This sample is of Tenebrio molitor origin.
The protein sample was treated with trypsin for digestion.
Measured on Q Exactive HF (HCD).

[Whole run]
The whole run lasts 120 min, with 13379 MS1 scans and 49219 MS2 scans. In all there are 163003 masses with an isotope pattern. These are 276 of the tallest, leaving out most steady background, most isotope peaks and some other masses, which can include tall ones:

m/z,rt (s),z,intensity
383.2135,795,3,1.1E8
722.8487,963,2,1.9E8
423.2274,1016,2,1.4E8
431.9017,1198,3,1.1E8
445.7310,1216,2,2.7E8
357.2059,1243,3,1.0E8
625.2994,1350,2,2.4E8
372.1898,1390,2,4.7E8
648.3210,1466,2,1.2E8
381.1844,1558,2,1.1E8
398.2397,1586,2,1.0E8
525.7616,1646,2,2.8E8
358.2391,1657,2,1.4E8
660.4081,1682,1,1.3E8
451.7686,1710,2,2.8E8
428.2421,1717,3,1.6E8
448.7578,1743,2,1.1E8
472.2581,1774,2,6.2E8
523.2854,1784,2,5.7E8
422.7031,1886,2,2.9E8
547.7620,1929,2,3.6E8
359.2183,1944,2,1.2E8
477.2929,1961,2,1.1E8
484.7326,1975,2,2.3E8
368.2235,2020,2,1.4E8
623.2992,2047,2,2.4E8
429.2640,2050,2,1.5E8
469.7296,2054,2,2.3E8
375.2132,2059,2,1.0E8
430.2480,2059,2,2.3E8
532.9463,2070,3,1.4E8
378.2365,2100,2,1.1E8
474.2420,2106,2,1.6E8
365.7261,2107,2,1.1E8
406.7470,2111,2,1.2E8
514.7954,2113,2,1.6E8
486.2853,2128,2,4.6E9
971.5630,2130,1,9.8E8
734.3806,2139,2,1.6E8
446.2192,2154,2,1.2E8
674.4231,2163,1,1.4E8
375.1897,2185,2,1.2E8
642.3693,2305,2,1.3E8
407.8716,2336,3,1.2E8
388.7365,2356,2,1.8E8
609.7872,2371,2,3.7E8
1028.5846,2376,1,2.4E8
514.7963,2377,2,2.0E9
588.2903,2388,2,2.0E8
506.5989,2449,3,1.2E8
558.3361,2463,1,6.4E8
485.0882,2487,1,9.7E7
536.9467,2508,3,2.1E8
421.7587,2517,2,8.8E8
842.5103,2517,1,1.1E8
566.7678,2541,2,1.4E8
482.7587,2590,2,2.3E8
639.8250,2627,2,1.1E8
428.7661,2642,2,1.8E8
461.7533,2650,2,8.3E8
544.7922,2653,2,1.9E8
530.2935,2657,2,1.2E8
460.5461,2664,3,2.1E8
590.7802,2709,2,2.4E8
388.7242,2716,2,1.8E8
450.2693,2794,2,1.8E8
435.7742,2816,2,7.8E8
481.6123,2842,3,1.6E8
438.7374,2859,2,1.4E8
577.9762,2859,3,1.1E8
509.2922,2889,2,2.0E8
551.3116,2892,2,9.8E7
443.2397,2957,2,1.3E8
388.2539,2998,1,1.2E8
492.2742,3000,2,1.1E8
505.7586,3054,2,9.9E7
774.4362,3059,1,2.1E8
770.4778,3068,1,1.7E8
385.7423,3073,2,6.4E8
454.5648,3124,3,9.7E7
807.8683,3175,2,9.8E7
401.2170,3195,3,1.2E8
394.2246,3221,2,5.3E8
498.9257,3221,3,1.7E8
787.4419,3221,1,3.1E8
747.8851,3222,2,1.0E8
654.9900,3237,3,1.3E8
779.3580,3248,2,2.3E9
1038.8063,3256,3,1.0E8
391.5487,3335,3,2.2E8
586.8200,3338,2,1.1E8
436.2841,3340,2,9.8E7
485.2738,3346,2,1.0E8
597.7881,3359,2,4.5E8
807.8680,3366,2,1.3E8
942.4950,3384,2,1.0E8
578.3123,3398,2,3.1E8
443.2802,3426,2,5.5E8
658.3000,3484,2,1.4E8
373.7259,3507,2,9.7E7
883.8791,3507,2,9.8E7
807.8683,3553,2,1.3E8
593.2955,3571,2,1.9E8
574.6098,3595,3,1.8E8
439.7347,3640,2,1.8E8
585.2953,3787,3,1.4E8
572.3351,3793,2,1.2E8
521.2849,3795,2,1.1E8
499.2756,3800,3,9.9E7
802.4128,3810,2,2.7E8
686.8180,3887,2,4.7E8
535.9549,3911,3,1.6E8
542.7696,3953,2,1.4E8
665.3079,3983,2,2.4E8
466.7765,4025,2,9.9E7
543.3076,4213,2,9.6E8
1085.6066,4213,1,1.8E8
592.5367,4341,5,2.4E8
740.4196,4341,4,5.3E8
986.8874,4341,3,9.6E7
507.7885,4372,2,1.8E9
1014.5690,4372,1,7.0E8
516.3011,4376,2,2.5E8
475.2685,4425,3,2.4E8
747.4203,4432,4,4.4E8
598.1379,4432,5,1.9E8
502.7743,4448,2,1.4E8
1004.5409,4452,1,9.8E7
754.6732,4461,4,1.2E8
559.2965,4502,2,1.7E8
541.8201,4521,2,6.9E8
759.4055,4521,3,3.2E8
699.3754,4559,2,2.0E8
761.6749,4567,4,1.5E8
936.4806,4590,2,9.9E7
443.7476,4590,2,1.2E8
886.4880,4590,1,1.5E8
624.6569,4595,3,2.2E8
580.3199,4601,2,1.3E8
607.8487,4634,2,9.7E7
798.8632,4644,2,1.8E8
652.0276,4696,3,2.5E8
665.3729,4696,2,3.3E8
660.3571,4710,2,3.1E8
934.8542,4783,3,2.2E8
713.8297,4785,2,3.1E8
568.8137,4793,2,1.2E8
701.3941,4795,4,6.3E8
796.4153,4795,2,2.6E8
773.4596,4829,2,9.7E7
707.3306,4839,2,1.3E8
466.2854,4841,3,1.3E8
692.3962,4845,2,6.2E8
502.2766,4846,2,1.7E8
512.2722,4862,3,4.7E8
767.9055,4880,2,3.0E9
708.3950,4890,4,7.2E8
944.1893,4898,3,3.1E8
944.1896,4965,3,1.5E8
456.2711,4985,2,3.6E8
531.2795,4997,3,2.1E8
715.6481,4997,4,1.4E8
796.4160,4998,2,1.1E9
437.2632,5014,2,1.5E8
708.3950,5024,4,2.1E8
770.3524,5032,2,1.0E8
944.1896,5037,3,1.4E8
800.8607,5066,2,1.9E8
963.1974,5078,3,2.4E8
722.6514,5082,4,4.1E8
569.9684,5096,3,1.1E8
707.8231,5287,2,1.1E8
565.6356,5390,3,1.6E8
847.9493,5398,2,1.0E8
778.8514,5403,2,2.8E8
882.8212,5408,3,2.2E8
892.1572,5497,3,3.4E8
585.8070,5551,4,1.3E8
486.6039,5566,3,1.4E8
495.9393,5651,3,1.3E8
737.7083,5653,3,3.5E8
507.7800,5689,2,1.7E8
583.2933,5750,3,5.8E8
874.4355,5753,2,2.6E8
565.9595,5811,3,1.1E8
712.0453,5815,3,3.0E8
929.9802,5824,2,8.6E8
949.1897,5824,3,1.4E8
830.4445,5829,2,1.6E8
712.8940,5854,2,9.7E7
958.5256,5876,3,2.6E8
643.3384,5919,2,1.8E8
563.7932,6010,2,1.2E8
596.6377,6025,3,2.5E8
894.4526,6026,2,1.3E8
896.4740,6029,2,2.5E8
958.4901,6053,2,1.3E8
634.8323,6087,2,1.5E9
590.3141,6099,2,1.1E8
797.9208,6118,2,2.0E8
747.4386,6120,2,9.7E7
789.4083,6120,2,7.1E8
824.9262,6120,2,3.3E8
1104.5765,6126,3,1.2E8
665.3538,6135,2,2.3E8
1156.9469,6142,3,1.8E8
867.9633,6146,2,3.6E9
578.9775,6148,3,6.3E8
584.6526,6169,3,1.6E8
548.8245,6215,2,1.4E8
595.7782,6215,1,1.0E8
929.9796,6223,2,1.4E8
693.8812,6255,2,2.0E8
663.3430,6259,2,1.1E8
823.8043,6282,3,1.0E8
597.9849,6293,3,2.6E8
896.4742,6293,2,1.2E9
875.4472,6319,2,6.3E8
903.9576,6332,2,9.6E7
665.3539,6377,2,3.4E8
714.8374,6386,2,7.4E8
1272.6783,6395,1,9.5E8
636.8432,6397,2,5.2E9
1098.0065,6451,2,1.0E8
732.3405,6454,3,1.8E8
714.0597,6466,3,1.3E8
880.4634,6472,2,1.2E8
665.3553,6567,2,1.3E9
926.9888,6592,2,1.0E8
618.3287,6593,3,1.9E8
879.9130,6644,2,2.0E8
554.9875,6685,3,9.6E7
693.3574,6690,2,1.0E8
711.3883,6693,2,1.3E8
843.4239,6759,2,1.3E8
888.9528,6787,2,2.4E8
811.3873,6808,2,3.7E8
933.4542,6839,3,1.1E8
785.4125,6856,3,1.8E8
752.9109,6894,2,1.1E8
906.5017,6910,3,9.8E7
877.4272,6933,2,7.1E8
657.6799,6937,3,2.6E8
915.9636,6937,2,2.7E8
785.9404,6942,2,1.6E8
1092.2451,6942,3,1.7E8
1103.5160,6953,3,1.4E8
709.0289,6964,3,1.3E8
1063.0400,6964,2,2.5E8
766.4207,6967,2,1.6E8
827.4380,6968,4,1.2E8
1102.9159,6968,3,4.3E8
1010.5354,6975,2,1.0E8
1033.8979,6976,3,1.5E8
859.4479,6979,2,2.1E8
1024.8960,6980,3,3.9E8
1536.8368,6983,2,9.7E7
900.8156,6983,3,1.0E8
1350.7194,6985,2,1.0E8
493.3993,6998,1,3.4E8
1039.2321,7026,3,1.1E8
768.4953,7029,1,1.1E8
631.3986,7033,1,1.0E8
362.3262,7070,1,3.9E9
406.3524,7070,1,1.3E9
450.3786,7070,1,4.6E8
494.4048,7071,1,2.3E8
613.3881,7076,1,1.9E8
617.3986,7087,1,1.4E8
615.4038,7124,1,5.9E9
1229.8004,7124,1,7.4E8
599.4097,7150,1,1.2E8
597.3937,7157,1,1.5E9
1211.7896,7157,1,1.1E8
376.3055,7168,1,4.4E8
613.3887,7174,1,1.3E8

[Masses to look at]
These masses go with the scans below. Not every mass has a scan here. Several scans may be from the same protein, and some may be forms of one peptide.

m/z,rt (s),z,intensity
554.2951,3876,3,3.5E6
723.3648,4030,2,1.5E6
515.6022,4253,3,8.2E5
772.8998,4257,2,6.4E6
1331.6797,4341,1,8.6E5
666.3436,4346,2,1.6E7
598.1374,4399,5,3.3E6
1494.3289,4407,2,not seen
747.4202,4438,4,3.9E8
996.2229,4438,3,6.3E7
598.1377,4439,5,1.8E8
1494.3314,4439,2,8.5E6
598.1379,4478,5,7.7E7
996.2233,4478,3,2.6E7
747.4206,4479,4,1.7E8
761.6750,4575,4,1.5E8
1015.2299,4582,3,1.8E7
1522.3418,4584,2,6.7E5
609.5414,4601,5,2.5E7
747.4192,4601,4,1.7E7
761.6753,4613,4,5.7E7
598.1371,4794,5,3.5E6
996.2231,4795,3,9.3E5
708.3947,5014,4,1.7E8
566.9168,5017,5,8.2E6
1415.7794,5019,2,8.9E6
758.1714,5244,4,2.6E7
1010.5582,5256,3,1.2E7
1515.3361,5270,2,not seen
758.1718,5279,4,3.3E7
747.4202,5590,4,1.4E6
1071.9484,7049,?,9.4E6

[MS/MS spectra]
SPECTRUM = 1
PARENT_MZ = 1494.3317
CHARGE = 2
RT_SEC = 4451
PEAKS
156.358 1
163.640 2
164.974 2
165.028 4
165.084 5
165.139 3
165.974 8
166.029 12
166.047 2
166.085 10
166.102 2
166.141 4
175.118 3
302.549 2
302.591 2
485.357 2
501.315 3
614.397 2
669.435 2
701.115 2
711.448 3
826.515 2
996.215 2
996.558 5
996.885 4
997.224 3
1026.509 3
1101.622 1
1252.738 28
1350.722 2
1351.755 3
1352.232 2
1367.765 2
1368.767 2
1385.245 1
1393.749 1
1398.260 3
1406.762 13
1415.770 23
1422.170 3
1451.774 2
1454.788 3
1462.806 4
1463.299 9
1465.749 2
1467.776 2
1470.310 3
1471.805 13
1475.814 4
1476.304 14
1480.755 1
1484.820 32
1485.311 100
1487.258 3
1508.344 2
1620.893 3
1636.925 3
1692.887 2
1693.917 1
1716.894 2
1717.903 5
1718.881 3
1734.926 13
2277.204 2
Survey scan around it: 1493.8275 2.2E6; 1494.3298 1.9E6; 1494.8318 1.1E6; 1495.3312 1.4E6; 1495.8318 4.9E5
Putative peptide: RVVISRPTGPSGQGNLDISVAGPNIPTKR at M+1 [0.90]
Protein: 56 kDa early-staged encapsulation-inducing protein (enp-2, Q9Y1W6)
Assignments: y1 = 175.118, y4 = 501.315, y5 = 614.397, y12 = 1252.738, y13-NH3 = 1350.722, y13 = 1367.765, y13 isotope = 1368.767, b28-NH3++ = 1398.260, b28++ = 1406.762, y28++ = 1415.770, prec-H2O++ = 1484.820, prec-NH3++ = 1485.311, b17-H2O = 1716.894, b17-NH3 = 1717.903, b17 = 1734.926

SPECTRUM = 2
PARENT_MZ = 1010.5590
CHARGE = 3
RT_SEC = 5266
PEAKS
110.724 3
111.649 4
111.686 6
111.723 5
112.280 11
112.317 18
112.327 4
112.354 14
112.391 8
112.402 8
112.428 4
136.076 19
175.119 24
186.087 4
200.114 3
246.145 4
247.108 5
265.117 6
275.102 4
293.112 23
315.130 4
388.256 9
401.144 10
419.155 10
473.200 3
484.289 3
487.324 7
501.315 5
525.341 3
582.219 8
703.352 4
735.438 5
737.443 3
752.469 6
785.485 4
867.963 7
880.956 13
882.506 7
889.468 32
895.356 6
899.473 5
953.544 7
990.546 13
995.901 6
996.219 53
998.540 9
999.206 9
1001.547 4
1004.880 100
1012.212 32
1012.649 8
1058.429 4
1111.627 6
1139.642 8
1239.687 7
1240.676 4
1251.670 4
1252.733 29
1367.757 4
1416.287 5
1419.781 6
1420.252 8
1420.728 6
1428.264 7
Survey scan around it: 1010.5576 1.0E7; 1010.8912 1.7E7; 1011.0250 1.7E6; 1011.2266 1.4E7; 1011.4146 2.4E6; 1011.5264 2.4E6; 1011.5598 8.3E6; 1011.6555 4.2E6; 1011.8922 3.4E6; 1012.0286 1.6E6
Putative peptide: [+43.0058]-RVVISRPTGPSGQGNLDISVAGPNIPTKR [0.35]
Protein: 56 kDa early-staged encapsulation-inducing protein (enp-2, Q9Y1W6), if the peptide is right
Assignments: y1 = 175.119, b1 = 200.114, y4-NH3 = 484.289, y4 = 501.315, b6-NH3 = 737.443, b17-NH3++ = 880.956, y8 = 882.506, b17++ = 889.468, y9 = 953.544, prec-NH3+++ = 1004.880, y11 = 1139.642, y25-NH3++ = 1251.670, y12 = 1252.733, y13 = 1367.757, b28-NH3++ = 1419.781, b28++ = 1428.264

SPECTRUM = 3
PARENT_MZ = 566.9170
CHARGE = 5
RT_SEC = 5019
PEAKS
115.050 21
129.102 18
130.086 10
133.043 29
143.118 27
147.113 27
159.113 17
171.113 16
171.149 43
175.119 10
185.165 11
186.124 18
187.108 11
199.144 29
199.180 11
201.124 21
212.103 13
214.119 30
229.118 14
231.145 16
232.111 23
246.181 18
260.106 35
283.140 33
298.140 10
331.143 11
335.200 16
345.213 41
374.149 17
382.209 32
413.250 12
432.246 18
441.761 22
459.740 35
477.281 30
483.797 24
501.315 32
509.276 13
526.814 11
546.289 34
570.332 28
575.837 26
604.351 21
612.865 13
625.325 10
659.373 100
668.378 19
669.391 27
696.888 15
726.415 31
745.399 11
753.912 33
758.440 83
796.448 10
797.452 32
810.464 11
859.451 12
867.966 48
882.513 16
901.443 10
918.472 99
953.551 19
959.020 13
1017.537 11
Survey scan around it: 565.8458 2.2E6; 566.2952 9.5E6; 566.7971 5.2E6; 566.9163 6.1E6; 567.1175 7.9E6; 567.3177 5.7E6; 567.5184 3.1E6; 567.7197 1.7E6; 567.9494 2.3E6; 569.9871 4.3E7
Putative peptide: RVVISRPTGPSGQGNLDISVAGPNIPTK [0.90]
Protein: 56 kDa early-staged encapsulation-inducing protein (enp-2, Q9Y1W6)
Assignments: y1-H2O = 129.102, y1-NH3 = 130.086, y1 = 147.113, y6++ = 335.200, y3 = 345.213, int. GPNI = 382.209, b9++ = 483.797, b11++ = 575.837, b12++ = 604.351, b13-H2O++ = 659.373, b13++ = 668.378, y6 = 669.391, b14++ = 696.888, y7 = 726.415, b15-NH3++ = 745.399, b15++ = 753.912, y8 = 797.452, b17-NH3++ = 859.451, b17++ = 867.966, b19-H2O++ = 959.020

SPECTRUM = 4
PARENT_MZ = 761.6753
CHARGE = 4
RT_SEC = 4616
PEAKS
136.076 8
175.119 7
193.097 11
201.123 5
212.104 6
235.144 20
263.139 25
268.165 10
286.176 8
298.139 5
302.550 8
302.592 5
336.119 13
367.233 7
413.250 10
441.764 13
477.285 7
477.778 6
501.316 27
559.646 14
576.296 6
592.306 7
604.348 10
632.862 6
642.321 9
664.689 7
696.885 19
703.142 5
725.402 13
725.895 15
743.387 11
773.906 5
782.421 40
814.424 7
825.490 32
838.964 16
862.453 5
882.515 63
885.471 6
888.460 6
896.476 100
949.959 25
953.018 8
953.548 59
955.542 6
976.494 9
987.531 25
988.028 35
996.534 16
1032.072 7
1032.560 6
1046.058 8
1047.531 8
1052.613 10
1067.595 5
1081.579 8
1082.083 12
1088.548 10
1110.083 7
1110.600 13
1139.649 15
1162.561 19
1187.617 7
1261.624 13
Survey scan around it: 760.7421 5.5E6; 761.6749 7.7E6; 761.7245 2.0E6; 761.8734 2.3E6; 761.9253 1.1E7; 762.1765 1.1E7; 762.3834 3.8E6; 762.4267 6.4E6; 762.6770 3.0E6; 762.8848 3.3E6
Putative peptide: no reliable match

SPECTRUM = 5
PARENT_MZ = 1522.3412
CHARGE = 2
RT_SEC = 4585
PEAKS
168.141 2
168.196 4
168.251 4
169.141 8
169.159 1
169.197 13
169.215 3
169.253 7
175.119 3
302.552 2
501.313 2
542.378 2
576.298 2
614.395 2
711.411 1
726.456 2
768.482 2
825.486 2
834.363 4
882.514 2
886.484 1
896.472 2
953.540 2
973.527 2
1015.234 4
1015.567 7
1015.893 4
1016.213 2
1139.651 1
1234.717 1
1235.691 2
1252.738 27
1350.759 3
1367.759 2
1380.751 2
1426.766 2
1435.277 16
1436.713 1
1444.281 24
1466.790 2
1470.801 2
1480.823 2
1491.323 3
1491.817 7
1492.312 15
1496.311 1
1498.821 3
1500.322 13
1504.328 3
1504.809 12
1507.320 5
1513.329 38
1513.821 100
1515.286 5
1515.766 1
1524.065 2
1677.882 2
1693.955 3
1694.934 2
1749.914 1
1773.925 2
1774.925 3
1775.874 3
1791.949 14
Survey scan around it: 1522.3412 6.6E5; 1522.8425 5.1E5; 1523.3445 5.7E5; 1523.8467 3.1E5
Putative peptide: [+57.0215]-RVVISRPTGPSGQGNLDISVAGPNIPTKR [0.25]
Protein: 56 kDa early-staged encapsulation-inducing protein (enp-2, Q9Y1W6), if the peptide is right
Assignments: y1 = 175.119, y4 = 501.313, y5 = 614.395, y6-NH3 = 711.411, b6 = 768.482, y7 = 825.486, y8 = 882.514, b17++ = 896.472, y9 = 953.540, y11 = 1139.651, y12-H2O = 1234.717, y12-NH3 = 1235.691, y12 = 1252.738, y13 = 1367.759, b28-NH3++ = 1426.766, b28++ = 1435.277, y14 = 1480.823, prec-H2O++ = 1513.329, prec-NH3++ = 1513.821, b17-H2O = 1773.925, b17-NH3 = 1774.925, b17 = 1791.949

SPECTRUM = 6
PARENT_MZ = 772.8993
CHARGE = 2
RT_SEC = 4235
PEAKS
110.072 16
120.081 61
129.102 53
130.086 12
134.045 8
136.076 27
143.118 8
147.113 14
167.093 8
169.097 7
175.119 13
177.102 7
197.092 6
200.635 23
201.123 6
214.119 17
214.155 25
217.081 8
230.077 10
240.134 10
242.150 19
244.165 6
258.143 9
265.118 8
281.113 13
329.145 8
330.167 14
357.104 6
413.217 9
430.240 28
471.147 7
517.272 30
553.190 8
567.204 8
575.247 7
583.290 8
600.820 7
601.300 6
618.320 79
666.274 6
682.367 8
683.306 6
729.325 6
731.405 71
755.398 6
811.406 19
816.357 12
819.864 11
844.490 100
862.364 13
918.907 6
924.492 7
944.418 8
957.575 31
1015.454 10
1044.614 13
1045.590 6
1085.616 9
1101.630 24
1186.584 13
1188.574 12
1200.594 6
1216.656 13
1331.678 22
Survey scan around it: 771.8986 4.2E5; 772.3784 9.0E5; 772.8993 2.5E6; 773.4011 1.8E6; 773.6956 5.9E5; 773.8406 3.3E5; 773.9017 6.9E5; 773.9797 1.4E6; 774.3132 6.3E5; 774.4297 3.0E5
Putative peptide: VNDDGSILITSPTGR [0.99]
Protein: 56 kDa early-staged encapsulation-inducing protein (enp-2, Q9Y1W6)
Assignments: y1 = 175.119, b2-NH3 = 197.092, int. SI = 201.123, b2 = 214.119, int. ND = 230.077, int. GSI-H2O = 240.134, int. GSI = 258.143, b3 = 329.145, y4-NH3 = 413.217, y4 = 430.240, y5 = 517.272, y6-NH3 = 601.300, y6 = 618.320, b7-H2O = 683.306, y7 = 731.405, y8 = 844.490, y9 = 957.575, y10 = 1044.614, y11 = 1101.630, y12 = 1216.656, y13 = 1331.678

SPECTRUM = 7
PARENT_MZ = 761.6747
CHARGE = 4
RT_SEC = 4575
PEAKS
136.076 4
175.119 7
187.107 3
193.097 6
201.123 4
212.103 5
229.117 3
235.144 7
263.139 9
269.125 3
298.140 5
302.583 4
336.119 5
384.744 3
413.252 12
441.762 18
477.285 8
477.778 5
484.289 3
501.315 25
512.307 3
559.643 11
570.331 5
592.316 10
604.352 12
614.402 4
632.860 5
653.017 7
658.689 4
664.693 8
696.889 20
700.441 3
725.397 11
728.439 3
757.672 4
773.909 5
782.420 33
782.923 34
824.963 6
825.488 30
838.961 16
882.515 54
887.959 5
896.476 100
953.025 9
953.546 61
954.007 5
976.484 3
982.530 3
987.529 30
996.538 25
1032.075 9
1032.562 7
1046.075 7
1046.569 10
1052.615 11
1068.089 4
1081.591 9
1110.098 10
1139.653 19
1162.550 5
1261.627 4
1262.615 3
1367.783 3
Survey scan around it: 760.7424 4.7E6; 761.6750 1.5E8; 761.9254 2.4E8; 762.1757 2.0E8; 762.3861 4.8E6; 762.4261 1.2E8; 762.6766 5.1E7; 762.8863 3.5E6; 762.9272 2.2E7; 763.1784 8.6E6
Putative peptide: no peptide assigned

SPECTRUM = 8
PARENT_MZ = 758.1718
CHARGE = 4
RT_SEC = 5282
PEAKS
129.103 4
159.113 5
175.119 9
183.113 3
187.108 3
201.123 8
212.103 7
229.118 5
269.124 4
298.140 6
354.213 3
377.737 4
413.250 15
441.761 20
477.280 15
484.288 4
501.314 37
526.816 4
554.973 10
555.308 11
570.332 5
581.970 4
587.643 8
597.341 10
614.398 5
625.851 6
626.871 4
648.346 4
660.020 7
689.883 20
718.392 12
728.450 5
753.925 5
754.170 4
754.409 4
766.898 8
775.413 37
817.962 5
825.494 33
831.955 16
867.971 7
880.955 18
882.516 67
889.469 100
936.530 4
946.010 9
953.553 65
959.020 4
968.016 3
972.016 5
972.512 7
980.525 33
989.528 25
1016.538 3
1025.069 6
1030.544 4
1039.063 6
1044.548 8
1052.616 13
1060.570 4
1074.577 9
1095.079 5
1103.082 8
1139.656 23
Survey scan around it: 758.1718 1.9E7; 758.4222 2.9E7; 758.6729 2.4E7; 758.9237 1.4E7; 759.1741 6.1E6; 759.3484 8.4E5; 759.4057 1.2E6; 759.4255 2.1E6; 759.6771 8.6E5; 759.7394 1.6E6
Putative peptide: [+43.0058]-RVVISRPTGPSGQGNLDISVAGPNIPTKR [0.45]
Protein: 56 kDa early-staged encapsulation-inducing protein (enp-2, Q9Y1W6), if the peptide is right
Assignments: int. SV-CO = 159.113, y1 = 175.119, int. IS-H2O = 183.113, int. SV = 187.108, int. IS = 201.123, int. PN = 212.103, int. LD = 229.118, int. GPN = 269.124, b6++ = 377.737, y7++ = 413.250, y8++ = 441.761, y9++ = 477.280, y4-NH3 = 484.288, y4 = 501.314, y10++ = 526.816, b16+++ = 554.973, b16+++ isotope = 555.308, y11++ = 570.332, b11++ = 597.341, y5 = 614.398, b12++ = 625.851, y12++ = 626.871, b19+++ = 660.020, b13++ = 689.883, b14++ = 718.392, b15-NH3++ = 766.898, b15++ = 775.413, y7 = 825.494, b16++ = 831.955, b17-NH3++ = 880.955, y8 = 882.516, b17++ = 889.469, y9-NH3 = 936.530, b18++ = 946.010, y9 = 953.553, b19-H2O++ = 980.525, b19++ = 989.528, b20-NH3++ = 1030.544, b20++ = 1039.063, y10 = 1052.616, b21++ = 1074.577, b22++ = 1103.082, y11 = 1139.656

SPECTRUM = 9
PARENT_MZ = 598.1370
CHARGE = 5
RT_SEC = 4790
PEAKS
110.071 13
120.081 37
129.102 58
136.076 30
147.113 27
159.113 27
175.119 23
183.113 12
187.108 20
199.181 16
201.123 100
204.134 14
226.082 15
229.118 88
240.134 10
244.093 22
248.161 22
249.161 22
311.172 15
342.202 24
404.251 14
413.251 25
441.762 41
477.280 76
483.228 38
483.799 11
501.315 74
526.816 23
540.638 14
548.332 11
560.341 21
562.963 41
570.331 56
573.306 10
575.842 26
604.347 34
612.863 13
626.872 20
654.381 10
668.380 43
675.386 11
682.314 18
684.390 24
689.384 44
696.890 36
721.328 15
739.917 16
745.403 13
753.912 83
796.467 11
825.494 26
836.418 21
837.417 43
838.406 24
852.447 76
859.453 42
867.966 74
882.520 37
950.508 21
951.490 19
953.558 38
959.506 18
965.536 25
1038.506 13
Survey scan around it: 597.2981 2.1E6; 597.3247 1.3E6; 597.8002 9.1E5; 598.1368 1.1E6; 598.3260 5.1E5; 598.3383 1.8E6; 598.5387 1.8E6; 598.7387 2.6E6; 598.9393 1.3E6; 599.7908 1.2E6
Compared with scan 3, this peptide measures about 156.10 Da heavier. Recurring here: that scan's b9++, b11++, b12++, b13++, b14++, b15++ and b17++. Shifted by that mass, divided by the ion's charge: scan 3's y3 to 501.315 (y4 here), y6 to 825.494 (y7 here), y6++ to 413.251 (y7++ here), y7 to 882.520 (y8 here), y8 to 953.558 (y9 here).
Putative peptide: RVVISRPTGPSGQGNLDISVAGPNIPTKR [0.99]
Protein: 56 kDa early-staged encapsulation-inducing protein (enp-2, Q9Y1W6)
Assignments: b2-NH3++ = 120.081, int. SV-CO = 159.113, y1 = 175.119, int. IS-H2O = 183.113, int. SV = 187.108, int. IS = 201.123, int. LD = 229.118, int. LDI = 342.202, y7++ = 413.251, y8++ = 441.762, y9++ = 477.280, b9++ = 483.799, y4 = 501.315, y10++ = 526.816, b16+++ = 540.638, y11++ = 570.331, b11++ = 575.842, b12++ = 604.347, y12++ = 626.872, b13++ = 668.380, y13-H2O++ = 675.386, y13++ = 684.390, b14++ = 696.890, b15-NH3++ = 745.403, b15++ = 753.912, y7 = 825.494, b17-NH3++ = 859.453, b17++ = 867.966, y8 = 882.520, y9 = 953.558, b19-NH3++ = 959.506

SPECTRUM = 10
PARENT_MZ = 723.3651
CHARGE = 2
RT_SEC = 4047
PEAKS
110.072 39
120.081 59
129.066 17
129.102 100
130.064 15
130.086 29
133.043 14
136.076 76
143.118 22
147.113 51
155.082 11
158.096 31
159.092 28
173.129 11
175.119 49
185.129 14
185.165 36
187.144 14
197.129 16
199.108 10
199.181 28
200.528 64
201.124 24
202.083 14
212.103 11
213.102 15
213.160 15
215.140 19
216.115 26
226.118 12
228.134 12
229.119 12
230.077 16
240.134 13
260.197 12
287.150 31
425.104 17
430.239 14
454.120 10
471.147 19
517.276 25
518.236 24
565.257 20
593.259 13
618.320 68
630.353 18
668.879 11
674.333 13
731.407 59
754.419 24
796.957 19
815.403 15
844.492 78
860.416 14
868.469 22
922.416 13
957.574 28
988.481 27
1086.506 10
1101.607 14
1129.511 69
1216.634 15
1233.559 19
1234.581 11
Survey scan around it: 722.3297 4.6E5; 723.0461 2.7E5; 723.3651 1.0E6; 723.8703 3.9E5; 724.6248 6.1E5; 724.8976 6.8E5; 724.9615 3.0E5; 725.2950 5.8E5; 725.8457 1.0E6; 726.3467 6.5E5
Against scan 6, the neutral mass is about 99.07 Da lighter. The peaks in common include that scan's y4, y5, y6, y7, y8, y9, y11 and y12. Moved by the same mass: scan 6's b3 to 230.077 (b2 here).
Putative peptide: NDDGSILITSPTGR [0.99]
Protein: 56 kDa early-staged encapsulation-inducing protein (enp-2, Q9Y1W6)
Assignments: y1 = 175.119, a2 = 202.083, b2 = 230.077, y4 = 430.239, b5-H2O = 471.147, y5 = 517.276, y6 = 618.320, y7 = 731.407, y8 = 844.492, y9 = 957.574, y11 = 1101.607, y12 = 1216.634

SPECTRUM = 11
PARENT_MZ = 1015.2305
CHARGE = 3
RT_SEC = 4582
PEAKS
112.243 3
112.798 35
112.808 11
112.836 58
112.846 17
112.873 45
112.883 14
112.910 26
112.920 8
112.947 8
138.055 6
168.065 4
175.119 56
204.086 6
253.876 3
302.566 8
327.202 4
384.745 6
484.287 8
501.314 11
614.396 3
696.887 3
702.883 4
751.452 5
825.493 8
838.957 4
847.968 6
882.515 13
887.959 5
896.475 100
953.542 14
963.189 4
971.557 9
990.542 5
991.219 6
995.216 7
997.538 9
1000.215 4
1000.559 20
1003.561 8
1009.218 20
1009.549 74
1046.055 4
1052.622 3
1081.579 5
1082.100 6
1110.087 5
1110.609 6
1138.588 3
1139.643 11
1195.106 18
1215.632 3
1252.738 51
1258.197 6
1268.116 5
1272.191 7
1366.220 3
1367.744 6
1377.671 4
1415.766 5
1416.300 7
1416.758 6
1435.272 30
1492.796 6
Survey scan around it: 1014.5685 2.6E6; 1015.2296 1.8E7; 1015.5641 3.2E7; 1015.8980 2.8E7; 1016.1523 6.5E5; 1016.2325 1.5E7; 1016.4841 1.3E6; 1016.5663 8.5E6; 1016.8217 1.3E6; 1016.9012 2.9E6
Putative peptide: [+57.0215]-RVVISRPTGPSGQGNLDISVAGPNIPTKR [0.30]
Protein: 56 kDa early-staged encapsulation-inducing protein (enp-2, Q9Y1W6), if the peptide is right
Assignments: y1 = 175.119, int. PTK = 327.202, b6++ = 384.745, y4-NH3 = 484.287, y4 = 501.314, y5 = 614.396, b13++ = 696.887, b6-NH3 = 751.452, y7 = 825.493, b16++ = 838.957, y8 = 882.515, b17-NH3++ = 887.959, b17++ = 896.475, y9 = 953.542, prec-H2O+++ = 1009.218, prec-NH3+++ = 1009.549, b20++ = 1046.055, y10 = 1052.622, b21++ = 1081.579, b22++ = 1110.087, y23++ = 1138.588, y11 = 1139.643, b24++ = 1215.632, y12 = 1252.738, b25++ = 1272.191, y27++ = 1366.220, y13 = 1367.744, y28++ = 1415.766, b28++ = 1435.272

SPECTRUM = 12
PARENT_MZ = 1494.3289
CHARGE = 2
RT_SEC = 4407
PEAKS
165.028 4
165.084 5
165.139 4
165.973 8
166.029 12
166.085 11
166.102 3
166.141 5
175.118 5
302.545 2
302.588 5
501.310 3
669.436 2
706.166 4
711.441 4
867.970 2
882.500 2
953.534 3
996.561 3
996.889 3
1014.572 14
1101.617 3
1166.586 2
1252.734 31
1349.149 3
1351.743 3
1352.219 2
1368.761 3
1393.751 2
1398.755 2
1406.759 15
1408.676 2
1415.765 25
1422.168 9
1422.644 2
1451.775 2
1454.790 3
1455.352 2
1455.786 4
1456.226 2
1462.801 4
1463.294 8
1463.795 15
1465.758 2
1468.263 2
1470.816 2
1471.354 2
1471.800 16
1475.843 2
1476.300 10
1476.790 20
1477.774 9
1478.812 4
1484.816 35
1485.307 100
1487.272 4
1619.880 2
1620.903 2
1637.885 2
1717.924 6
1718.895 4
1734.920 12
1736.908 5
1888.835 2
Putative peptide: RVVISRPTGPSGQGNLDISVAGPNIPTKR at M+1 [0.80]
Protein: 56 kDa early-staged encapsulation-inducing protein (enp-2, Q9Y1W6), if the peptide is right
Assignments: y1 = 175.118, y4 = 501.310, b17++ = 867.970, y8 = 882.500, y9 = 953.534, y12 = 1252.734, b28++ = 1406.759, y28++ = 1415.765, y14-H2O = 1462.801, y14-NH3 = 1463.795, prec-H2O++ = 1484.816, prec-NH3++ = 1485.307, b16 = 1619.880, b17-NH3 = 1717.924, b17 = 1734.920

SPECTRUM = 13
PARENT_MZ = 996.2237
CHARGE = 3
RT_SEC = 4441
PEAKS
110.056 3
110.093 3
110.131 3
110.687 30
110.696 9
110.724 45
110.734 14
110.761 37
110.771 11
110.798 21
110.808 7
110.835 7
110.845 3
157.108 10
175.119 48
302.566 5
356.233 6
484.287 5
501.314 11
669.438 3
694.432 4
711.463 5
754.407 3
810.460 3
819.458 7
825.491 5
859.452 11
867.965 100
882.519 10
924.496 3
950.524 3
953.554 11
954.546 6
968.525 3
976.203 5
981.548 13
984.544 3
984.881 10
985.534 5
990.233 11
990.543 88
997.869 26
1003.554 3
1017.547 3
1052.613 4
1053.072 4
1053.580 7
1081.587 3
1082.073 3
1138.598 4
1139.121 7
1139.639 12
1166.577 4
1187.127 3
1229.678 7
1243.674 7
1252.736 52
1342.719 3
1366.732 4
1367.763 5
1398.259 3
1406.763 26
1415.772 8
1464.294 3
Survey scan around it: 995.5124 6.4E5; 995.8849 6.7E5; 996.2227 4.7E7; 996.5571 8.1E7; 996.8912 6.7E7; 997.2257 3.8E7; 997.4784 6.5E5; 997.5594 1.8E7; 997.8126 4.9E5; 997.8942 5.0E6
The same neutral mass as scan 9, at another charge, but 6 min earlier. The peaks in common include scan 9's b17++, y1, y4, y7, y8 and y9.
Putative peptide: RVVISRPTGPSGQGNLDISVAGPNIPTKR [0.90]
Protein: 56 kDa early-staged encapsulation-inducing protein (enp-2, Q9Y1W6)
Assignments: y1-H2O = 157.108, y1 = 175.119, b6++ = 356.233, y4-NH3 = 484.287, y4 = 501.314, b6-NH3 = 694.432, b6 = 711.463, b16++ = 810.460, y7 = 825.491, b17-NH3++ = 859.452, b17++ = 867.965, y8 = 882.519, b18++ = 924.496, y9 = 953.554, prec-H2O+++ = 990.233, prec-NH3+++ = 990.543, b20++ = 1017.547, y10 = 1052.613, b21++ = 1053.072, b21++ isotope = 1053.580, b22++ = 1081.587, y23++ = 1138.598, y11 = 1139.639, b24++ = 1187.127, b25++ = 1243.674, y12 = 1252.736, b27++ = 1342.719, y13 = 1367.763, b28-NH3++ = 1398.259, b28++ = 1406.763, y28++ = 1415.772

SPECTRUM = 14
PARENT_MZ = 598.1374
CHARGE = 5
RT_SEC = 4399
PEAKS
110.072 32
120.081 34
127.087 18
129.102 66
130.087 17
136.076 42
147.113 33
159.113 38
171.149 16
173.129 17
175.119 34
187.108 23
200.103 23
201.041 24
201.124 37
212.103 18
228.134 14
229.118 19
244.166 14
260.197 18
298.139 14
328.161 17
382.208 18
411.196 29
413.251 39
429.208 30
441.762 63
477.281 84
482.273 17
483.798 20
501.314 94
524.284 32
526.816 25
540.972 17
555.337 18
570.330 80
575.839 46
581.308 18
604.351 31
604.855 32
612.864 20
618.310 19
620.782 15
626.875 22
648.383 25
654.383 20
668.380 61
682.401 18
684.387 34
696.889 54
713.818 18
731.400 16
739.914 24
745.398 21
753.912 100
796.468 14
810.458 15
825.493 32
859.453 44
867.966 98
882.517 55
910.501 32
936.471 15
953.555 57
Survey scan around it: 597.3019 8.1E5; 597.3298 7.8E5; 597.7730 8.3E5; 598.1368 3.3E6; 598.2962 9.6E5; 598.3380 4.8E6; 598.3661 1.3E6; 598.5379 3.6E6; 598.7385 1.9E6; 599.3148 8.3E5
Same neutral mass as scan 13, at another charge. Shared peaks include scan 13's b16++, b17++, y1, y4, y7, y8 and y9.
Putative peptide: RVVISRPTGPSGQGNLDISVAGPNIPTKR [0.99]
Protein: 56 kDa early-staged encapsulation-inducing protein (enp-2, Q9Y1W6)
Assignments: b2-NH3++ = 120.081, int. SV-CO = 159.113, int. IS-CO = 173.129, y1 = 175.119, int. SV = 187.108, int. IS = 201.124, int. PN = 212.103, int. NL = 228.134, int. LD = 229.118, int. GPNI = 382.208, y7++ = 413.251, y8++ = 441.762, y9++ = 477.281, b9++ = 483.798, y4 = 501.314, y10++ = 526.816, y11++ = 570.330, b11++ = 575.839, b12++ = 604.351, b12++ isotope = 604.855, y12++ = 626.875, b13++ = 668.380, y13++ = 684.387, b14++ = 696.889, b15-NH3++ = 745.398, b15++ = 753.912, b16++ = 810.458, y7 = 825.493, b17-NH3++ = 859.453, b17++ = 867.966, y8 = 882.517, y9 = 953.555

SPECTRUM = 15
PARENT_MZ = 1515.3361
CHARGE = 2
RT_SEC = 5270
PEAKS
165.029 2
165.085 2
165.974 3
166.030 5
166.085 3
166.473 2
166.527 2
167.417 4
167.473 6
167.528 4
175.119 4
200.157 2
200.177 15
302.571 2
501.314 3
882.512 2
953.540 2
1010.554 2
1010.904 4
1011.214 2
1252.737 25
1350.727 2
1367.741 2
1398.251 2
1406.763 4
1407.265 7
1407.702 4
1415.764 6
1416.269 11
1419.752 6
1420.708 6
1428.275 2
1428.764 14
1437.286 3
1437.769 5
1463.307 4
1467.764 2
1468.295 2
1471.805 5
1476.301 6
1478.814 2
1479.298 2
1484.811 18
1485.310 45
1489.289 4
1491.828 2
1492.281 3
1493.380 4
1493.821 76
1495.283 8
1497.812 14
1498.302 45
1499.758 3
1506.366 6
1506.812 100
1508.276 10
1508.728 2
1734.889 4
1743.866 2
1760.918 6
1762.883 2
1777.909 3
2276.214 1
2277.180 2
Putative peptide: [+43.0058]-RVVISRPTGPSGQGNLDISVAGPNIPTKR [0.30]
Protein: 56 kDa early-staged encapsulation-inducing protein (enp-2, Q9Y1W6), if the peptide is right
Assignments: y1 = 175.119, y4 = 501.314, y8 = 882.512, y9 = 953.540, y12 = 1252.737, y13-NH3 = 1350.727, y13 = 1367.741, y28-H2O++ = 1406.763, y28-NH3++ = 1407.265, y28++ = 1415.764, y28++ isotope = 1416.269, b28-NH3++ = 1419.752, b28++ = 1428.275, prec-NH3++ = 1506.812, b17-NH3 = 1760.918, b17 = 1777.909, y23 = 2276.214

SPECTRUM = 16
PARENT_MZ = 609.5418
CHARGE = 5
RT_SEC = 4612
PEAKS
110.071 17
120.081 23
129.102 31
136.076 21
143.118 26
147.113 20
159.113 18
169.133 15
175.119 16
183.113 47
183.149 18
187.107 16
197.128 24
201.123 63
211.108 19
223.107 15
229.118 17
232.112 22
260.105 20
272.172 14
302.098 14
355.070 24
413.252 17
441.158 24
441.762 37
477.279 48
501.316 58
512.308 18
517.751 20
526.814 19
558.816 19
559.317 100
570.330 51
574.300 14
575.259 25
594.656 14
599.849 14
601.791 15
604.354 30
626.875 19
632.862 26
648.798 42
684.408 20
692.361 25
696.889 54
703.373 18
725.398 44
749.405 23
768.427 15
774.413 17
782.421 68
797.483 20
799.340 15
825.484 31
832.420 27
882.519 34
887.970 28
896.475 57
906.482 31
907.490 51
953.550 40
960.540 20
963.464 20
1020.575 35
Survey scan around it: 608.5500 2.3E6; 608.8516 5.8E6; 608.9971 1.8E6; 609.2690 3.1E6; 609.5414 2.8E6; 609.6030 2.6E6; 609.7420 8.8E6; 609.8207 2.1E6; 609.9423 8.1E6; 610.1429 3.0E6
Compared with scan 14, the neutral mass is about 57.02 Da heavier. The peaks in common include that scan's y7++, y8, y8++, y9, y9++, y10++, y11++ and y12++. Moved by the same mass, divided by the ion's charge: scan 14's b9++ to 512.308, b11++ to 604.354, b12++ to 632.862, b13++ to 696.889, b14++ to 725.398.
Putative peptide: [+57.0215]-RVVISRPTGPSGQGNLDISVAGPNIPTKR [0.70]
Protein: 56 kDa early-staged encapsulation-inducing protein (enp-2, Q9Y1W6), if the peptide is right
Assignments: y1 = 175.119, y7++ = 413.252, y8++ = 441.762, y9++ = 477.279, y4 = 501.316, b9++ = 512.308, y10++ = 526.814, y11++ = 570.330, b11++ = 604.354, y12++ = 626.875, b12++ = 632.862, b13++ = 696.889, b14++ = 725.398, b15++ = 782.421, y7 = 825.484, y8 = 882.519, b17-NH3++ = 887.970, b17++ = 896.475, y9 = 953.550

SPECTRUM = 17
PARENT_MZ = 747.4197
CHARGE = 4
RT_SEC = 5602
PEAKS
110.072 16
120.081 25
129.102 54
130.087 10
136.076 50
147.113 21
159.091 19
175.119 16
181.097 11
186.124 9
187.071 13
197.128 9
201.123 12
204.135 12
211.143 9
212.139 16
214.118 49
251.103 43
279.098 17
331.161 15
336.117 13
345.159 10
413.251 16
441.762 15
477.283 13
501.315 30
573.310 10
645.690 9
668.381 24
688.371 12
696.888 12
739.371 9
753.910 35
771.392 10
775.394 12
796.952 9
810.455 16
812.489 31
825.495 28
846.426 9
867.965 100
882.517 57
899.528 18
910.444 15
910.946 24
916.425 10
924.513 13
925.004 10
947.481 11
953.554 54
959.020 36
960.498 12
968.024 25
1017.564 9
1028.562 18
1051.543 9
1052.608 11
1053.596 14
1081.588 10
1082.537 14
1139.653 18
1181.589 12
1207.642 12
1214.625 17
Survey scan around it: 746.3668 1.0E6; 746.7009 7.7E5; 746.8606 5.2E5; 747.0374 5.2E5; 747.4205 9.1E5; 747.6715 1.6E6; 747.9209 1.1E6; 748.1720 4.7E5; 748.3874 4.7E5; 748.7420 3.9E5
The same neutral mass as scan 13, in a different charge state, but 19 min later. Recurring here: scan 13's b20++, b22++, y1, y4, y7, y8, y9 and y11.
Putative peptide: RVVISRPTGPSGQGNLDISVAGPNIPTKR [0.90]
Protein: 56 kDa early-staged encapsulation-inducing protein (enp-2, Q9Y1W6)
Assignments: b2-NH3++ = 120.081, y1 = 175.119, int. IS = 201.123, int. IP = 211.143, y7++ = 413.251, y8++ = 441.762, y9++ = 477.283, y4 = 501.315, b19+++ = 645.690, b13++ = 668.381, b14-NH3++ = 688.371, b14++ = 696.888, b15++ = 753.910, b16++ = 810.455, y7 = 825.495, b17++ = 867.965, y8 = 882.517, b18++ = 924.513, y9 = 953.554, b19-H2O++ = 959.020, b19++ = 968.024, b20++ = 1017.564, b22++ = 1081.588, y11 = 1139.653, y24-H2O++ = 1207.642

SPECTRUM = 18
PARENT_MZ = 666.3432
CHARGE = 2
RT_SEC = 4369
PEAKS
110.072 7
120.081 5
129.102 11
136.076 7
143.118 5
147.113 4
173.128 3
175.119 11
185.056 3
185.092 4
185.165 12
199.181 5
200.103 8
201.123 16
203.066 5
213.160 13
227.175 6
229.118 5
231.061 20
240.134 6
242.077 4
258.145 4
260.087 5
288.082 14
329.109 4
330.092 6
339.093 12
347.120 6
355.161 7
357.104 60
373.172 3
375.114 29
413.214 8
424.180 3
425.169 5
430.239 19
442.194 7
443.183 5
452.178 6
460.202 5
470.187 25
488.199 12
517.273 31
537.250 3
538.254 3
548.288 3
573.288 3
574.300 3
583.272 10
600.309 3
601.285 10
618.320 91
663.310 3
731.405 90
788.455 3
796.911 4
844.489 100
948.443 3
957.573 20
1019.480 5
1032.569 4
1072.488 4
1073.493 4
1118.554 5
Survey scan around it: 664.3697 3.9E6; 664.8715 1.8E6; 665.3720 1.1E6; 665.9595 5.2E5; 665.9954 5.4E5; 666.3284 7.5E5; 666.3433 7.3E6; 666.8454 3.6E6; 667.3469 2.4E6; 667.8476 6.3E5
Against scan 10, this peptide measures about 114.04 Da lighter. Recurring here: scan 10's y1, y4, y5, y6, y7, y8 and y9.
Putative peptide: DDGSILITSPTGR [0.99]
Protein: 56 kDa early-staged encapsulation-inducing protein (enp-2, Q9Y1W6)
Assignments: int. SI-CO = 173.128, y1 = 175.119, int. SP = 185.092, int. IL-CO = 199.181, int. SI = 201.123, a2 = 203.066, int. IL = 227.175, b2 = 231.061, int. GSI-H2O = 240.134, int. GSI = 258.145, a3 = 260.087, b3 = 288.082, a4 = 347.120, b4-H2O = 357.104, int. DGSI = 373.172, b4 = 375.114, y4-NH3 = 413.214, y4 = 430.239, a5 = 460.202, b5-H2O = 470.187, b5 = 488.199, y5 = 517.273, a6 = 573.288, b6-H2O = 583.272, y6-H2O = 600.309, b6 = 601.285, y6 = 618.320, y7 = 731.405, y8 = 844.489, y9 = 957.573

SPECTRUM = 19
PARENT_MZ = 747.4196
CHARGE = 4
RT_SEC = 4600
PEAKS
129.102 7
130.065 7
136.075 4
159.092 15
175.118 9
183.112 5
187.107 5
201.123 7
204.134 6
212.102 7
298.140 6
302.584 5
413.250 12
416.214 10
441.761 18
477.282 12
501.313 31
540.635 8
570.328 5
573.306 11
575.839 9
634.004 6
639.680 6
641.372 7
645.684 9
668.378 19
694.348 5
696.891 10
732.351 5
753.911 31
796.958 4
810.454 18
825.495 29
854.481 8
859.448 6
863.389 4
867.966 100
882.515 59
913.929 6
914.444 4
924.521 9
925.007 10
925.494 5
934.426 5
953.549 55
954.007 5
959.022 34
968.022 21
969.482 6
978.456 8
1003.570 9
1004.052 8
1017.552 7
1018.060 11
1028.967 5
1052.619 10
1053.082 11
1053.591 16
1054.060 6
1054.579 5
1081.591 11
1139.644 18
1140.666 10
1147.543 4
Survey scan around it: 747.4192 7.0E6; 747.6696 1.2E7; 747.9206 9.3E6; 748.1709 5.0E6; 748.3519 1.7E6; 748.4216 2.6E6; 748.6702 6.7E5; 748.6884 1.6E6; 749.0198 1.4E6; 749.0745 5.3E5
The same neutral mass as scan 13, in a different charge state, but 3 min later. Shared peaks include scan 13's b22++, y1, y4, y7, y8, y9, y10 and y11.
Putative peptide: RVVISRPTGPSGQGNLDISVAGPNIPTKR [0.90]
Protein: 56 kDa early-staged encapsulation-inducing protein (enp-2, Q9Y1W6)
Assignments: y1 = 175.118, int. IS-H2O = 183.112, int. SV = 187.107, int. IS = 201.123, int. PN = 212.102, y7++ = 413.250, y8++ = 441.761, y9++ = 477.282, y4 = 501.313, b16+++ = 540.635, y11++ = 570.328, b11++ = 575.839, b19+++ = 645.684, b13++ = 668.378, b14++ = 696.891, b15++ = 753.911, b16++ = 810.454, y7 = 825.495, b17-NH3++ = 859.448, b17++ = 867.966, y8 = 882.515, b18++ = 924.521, y9 = 953.549, y19-NH3++ = 954.007, b19-H2O++ = 959.022, b19++ = 968.022, b20++ = 1017.552, b20++ isotope = 1018.060, y10 = 1052.619, b21++ = 1053.082, b21++ isotope = 1053.591, b22++ = 1081.591, y11 = 1139.644

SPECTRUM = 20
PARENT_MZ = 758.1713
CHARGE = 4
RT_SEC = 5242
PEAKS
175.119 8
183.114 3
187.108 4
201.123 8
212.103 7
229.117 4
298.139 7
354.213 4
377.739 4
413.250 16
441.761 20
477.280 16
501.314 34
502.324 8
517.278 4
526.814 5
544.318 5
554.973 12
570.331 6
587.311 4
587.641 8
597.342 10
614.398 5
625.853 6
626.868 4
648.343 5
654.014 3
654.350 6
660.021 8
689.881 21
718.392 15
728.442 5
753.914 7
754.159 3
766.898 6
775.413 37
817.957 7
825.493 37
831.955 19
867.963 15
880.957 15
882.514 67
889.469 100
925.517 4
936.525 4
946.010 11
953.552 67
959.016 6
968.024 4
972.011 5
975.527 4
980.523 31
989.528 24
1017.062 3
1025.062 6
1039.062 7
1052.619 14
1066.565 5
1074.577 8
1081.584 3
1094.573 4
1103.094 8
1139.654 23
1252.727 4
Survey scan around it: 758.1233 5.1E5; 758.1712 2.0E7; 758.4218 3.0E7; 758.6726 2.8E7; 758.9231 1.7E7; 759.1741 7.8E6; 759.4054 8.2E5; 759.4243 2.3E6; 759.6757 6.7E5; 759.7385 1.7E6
Putative peptide: [+43.0058]-RVVISRPTGPSGQGNLDISVAGPNIPTKR [0.45]
Protein: 56 kDa early-staged encapsulation-inducing protein (enp-2, Q9Y1W6), if the peptide is right
Assignments: y1 = 175.119, int. IS-H2O = 183.114, int. SV = 187.108, int. IS = 201.123, int. PN = 212.103, int. LD = 229.117, b6++ = 377.739, y7++ = 413.250, y8++ = 441.761, y9++ = 477.280, y4 = 501.314, b15+++ = 517.278, y10++ = 526.814, b16+++ = 554.973, y11++ = 570.331, b11++ = 597.342, y5 = 614.398, b12++ = 625.853, y12++ = 626.868, b19+++ = 660.021, b13++ = 689.881, b14++ = 718.392, y6 = 728.442, prec-NH3++++ = 753.914, prec-NH3++++ isotope = 754.159, b15-NH3++ = 766.898, b15++ = 775.413, y7 = 825.493, b16++ = 831.955, b17-NH3++ = 880.957, y8 = 882.514, b17++ = 889.469, y9-NH3 = 936.525, b18++ = 946.010, y9 = 953.552, b19-H2O++ = 980.523, b19++ = 989.528, b20++ = 1039.062, y10 = 1052.619, b21++ = 1074.577, b22-NH3++ = 1094.573, b22++ = 1103.094, y11 = 1139.654, y12 = 1252.727

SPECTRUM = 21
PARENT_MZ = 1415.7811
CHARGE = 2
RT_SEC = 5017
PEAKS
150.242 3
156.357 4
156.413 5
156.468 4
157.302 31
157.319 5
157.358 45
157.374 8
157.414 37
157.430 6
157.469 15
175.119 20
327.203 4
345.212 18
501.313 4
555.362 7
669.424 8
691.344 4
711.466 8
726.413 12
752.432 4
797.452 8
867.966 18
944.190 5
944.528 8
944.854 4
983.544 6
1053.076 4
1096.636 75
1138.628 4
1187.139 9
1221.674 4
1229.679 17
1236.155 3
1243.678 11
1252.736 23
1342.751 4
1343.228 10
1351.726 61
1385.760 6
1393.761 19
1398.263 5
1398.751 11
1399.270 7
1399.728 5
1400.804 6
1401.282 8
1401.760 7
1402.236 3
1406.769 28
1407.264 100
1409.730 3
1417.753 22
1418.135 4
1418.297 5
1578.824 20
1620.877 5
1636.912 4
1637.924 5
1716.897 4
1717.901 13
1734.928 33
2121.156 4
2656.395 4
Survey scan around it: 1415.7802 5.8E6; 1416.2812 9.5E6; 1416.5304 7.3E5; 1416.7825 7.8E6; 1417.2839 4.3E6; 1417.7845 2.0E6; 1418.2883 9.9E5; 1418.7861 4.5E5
Same neutral mass as scan 3, at another charge and at about the same time. The peaks in common include that scan's b17++, y3, y7 and y8.
Putative peptide: RVVISRPTGPSGQGNLDISVAGPNIPTK [0.90]
Protein: 56 kDa early-staged encapsulation-inducing protein (enp-2, Q9Y1W6)
Assignments: y3-H2O = 327.203, y3 = 345.212, b5 = 555.362, b6 = 711.466, y7 = 726.413, y8 = 797.452, b17++ = 867.966, y10 = 983.544, b21++ = 1053.076, y11 = 1096.636, b24++ = 1187.139, b25++ = 1243.678, prec-H2O++ = 1406.769, prec-NH3++ = 1407.264, b17-NH3 = 1717.901, b17 = 1734.928

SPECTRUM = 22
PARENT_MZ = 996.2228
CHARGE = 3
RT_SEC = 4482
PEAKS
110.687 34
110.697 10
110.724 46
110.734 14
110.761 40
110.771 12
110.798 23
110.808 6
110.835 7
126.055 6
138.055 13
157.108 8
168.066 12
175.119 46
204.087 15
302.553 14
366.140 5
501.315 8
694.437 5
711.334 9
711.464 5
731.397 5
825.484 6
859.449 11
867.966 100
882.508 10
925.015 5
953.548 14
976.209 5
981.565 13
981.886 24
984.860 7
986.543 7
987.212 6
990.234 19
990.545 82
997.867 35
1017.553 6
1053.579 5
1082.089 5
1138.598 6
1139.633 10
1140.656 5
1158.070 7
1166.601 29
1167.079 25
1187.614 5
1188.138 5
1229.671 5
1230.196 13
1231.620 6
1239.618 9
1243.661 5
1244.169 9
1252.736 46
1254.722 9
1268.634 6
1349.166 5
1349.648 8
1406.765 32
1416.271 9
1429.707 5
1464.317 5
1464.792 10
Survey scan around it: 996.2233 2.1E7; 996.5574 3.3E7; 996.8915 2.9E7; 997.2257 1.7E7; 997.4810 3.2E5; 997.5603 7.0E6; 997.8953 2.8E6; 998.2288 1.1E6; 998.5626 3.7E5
Same neutral mass as scan 9, in a different charge state, but 5 min earlier. Shared peaks include that scan's b17++, y1, y4, y7, y8 and y9.
Putative peptide: RVVISRPTGPSGQGNLDISVAGPNIPTKR [0.90]
Protein: 56 kDa early-staged encapsulation-inducing protein (enp-2, Q9Y1W6)
Assignments: y1-H2O = 157.108, y1 = 175.119, y4 = 501.315, b6-NH3 = 694.437, b6 = 711.464, y7 = 825.484, b17-NH3++ = 859.449, b17++ = 867.966, y8 = 882.508, y9 = 953.548, prec-H2O+++ = 990.234, prec-NH3+++ = 990.545, b20++ = 1017.553, y23++ = 1138.598, y11 = 1139.633, b25++ = 1243.661, b25++ isotope = 1244.169, y12 = 1252.736, b28++ = 1406.765

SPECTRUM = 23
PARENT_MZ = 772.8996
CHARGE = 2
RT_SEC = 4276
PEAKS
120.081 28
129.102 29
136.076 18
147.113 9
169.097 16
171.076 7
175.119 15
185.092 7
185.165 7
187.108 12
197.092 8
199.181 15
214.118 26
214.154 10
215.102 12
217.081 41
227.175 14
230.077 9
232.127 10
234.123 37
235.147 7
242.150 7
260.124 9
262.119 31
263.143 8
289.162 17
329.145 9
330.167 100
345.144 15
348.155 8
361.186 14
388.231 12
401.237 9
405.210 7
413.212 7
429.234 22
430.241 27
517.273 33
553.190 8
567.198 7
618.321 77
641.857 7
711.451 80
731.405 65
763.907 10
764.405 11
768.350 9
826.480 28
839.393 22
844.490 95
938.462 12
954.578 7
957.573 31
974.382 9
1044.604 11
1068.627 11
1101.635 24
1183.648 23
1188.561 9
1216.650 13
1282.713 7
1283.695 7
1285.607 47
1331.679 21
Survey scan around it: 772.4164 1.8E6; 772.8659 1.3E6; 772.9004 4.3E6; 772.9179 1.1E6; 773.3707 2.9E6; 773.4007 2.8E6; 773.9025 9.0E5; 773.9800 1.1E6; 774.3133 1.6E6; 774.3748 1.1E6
The same precursor as scan 6. Shared peaks include scan 6's y6, y7, y8, y9, y10, y11, y12 and y13.
Putative peptide: VNDDGSILITSPTGR [0.99]
Protein: 56 kDa early-staged encapsulation-inducing protein (enp-2, Q9Y1W6)
Assignments: y1 = 175.119, b2-NH3 = 197.092, b2 = 214.118, b3 = 329.145, y4-NH3 = 413.212, y4 = 430.241, y5 = 517.273, y6 = 618.321, y7 = 731.405, y8-H2O = 826.480, y8 = 844.490, y9 = 957.573, y10 = 1044.604, y11 = 1101.635, y12 = 1216.650, y13 = 1331.679

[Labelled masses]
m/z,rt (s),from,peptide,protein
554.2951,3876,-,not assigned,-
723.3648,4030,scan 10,NDDGSILITSPTGR,enp-2
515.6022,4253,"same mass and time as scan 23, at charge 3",VNDDGSILITSPTGR,enp-2
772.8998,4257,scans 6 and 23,VNDDGSILITSPTGR,enp-2
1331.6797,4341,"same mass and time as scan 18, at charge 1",DDGSILITSPTGR,enp-2
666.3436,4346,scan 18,DDGSILITSPTGR,enp-2
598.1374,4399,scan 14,RVVISRPTGPSGQGNLDISVAGPNIPTKR,enp-2
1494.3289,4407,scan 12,RVVISRPTGPSGQGNLDISVAGPNIPTKR at M+1 (uncertain),"enp-2, if the peptide is right"
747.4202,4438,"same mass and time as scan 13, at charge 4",RVVISRPTGPSGQGNLDISVAGPNIPTKR,enp-2
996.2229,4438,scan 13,RVVISRPTGPSGQGNLDISVAGPNIPTKR,enp-2
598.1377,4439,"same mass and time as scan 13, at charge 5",RVVISRPTGPSGQGNLDISVAGPNIPTKR,enp-2
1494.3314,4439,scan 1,RVVISRPTGPSGQGNLDISVAGPNIPTKR at M+1,enp-2
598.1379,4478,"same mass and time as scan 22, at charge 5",RVVISRPTGPSGQGNLDISVAGPNIPTKR,enp-2
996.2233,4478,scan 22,RVVISRPTGPSGQGNLDISVAGPNIPTKR,enp-2
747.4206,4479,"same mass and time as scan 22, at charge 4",RVVISRPTGPSGQGNLDISVAGPNIPTKR,enp-2
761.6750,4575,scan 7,not assigned,-
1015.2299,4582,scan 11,[+57.0215]-RVVISRPTGPSGQGNLDISVAGPNIPTKR (only a guess),"enp-2, if the peptide is right"
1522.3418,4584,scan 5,[+57.0215]-RVVISRPTGPSGQGNLDISVAGPNIPTKR (only a guess),"enp-2, if the peptide is right"
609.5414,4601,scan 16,[+57.0215]-RVVISRPTGPSGQGNLDISVAGPNIPTKR (uncertain),"enp-2, if the peptide is right"
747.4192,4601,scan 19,RVVISRPTGPSGQGNLDISVAGPNIPTKR,enp-2
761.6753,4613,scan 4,not assigned,-
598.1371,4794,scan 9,RVVISRPTGPSGQGNLDISVAGPNIPTKR,enp-2
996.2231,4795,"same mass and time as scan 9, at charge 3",RVVISRPTGPSGQGNLDISVAGPNIPTKR,enp-2
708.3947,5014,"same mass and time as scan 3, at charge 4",RVVISRPTGPSGQGNLDISVAGPNIPTK,enp-2
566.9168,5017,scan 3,RVVISRPTGPSGQGNLDISVAGPNIPTK,enp-2
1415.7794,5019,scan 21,RVVISRPTGPSGQGNLDISVAGPNIPTK,enp-2
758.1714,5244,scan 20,[+43.0058]-RVVISRPTGPSGQGNLDISVAGPNIPTKR (only a guess),"enp-2, if the peptide is right"
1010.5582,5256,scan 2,[+43.0058]-RVVISRPTGPSGQGNLDISVAGPNIPTKR (only a guess),"enp-2, if the peptide is right"
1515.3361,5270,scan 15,[+43.0058]-RVVISRPTGPSGQGNLDISVAGPNIPTKR (only a guess),"enp-2, if the peptide is right"
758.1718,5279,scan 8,[+43.0058]-RVVISRPTGPSGQGNLDISVAGPNIPTKR (only a guess),"enp-2, if the peptide is right"
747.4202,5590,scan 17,RVVISRPTGPSGQGNLDISVAGPNIPTKR,enp-2
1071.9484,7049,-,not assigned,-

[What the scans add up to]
- Scans 1, 3, 6, 9, 10, 13, 14, 17, 18, 19, 21, 22 and 23: 5 peptides of 56 kDa early-staged encapsulation-inducing protein (enp-2, Q9Y1W6). These scans cover residues 26-69 of its 579 residues. Scans 2, 5, 8, 11, 12, 15, 16 and 20 may belong here too.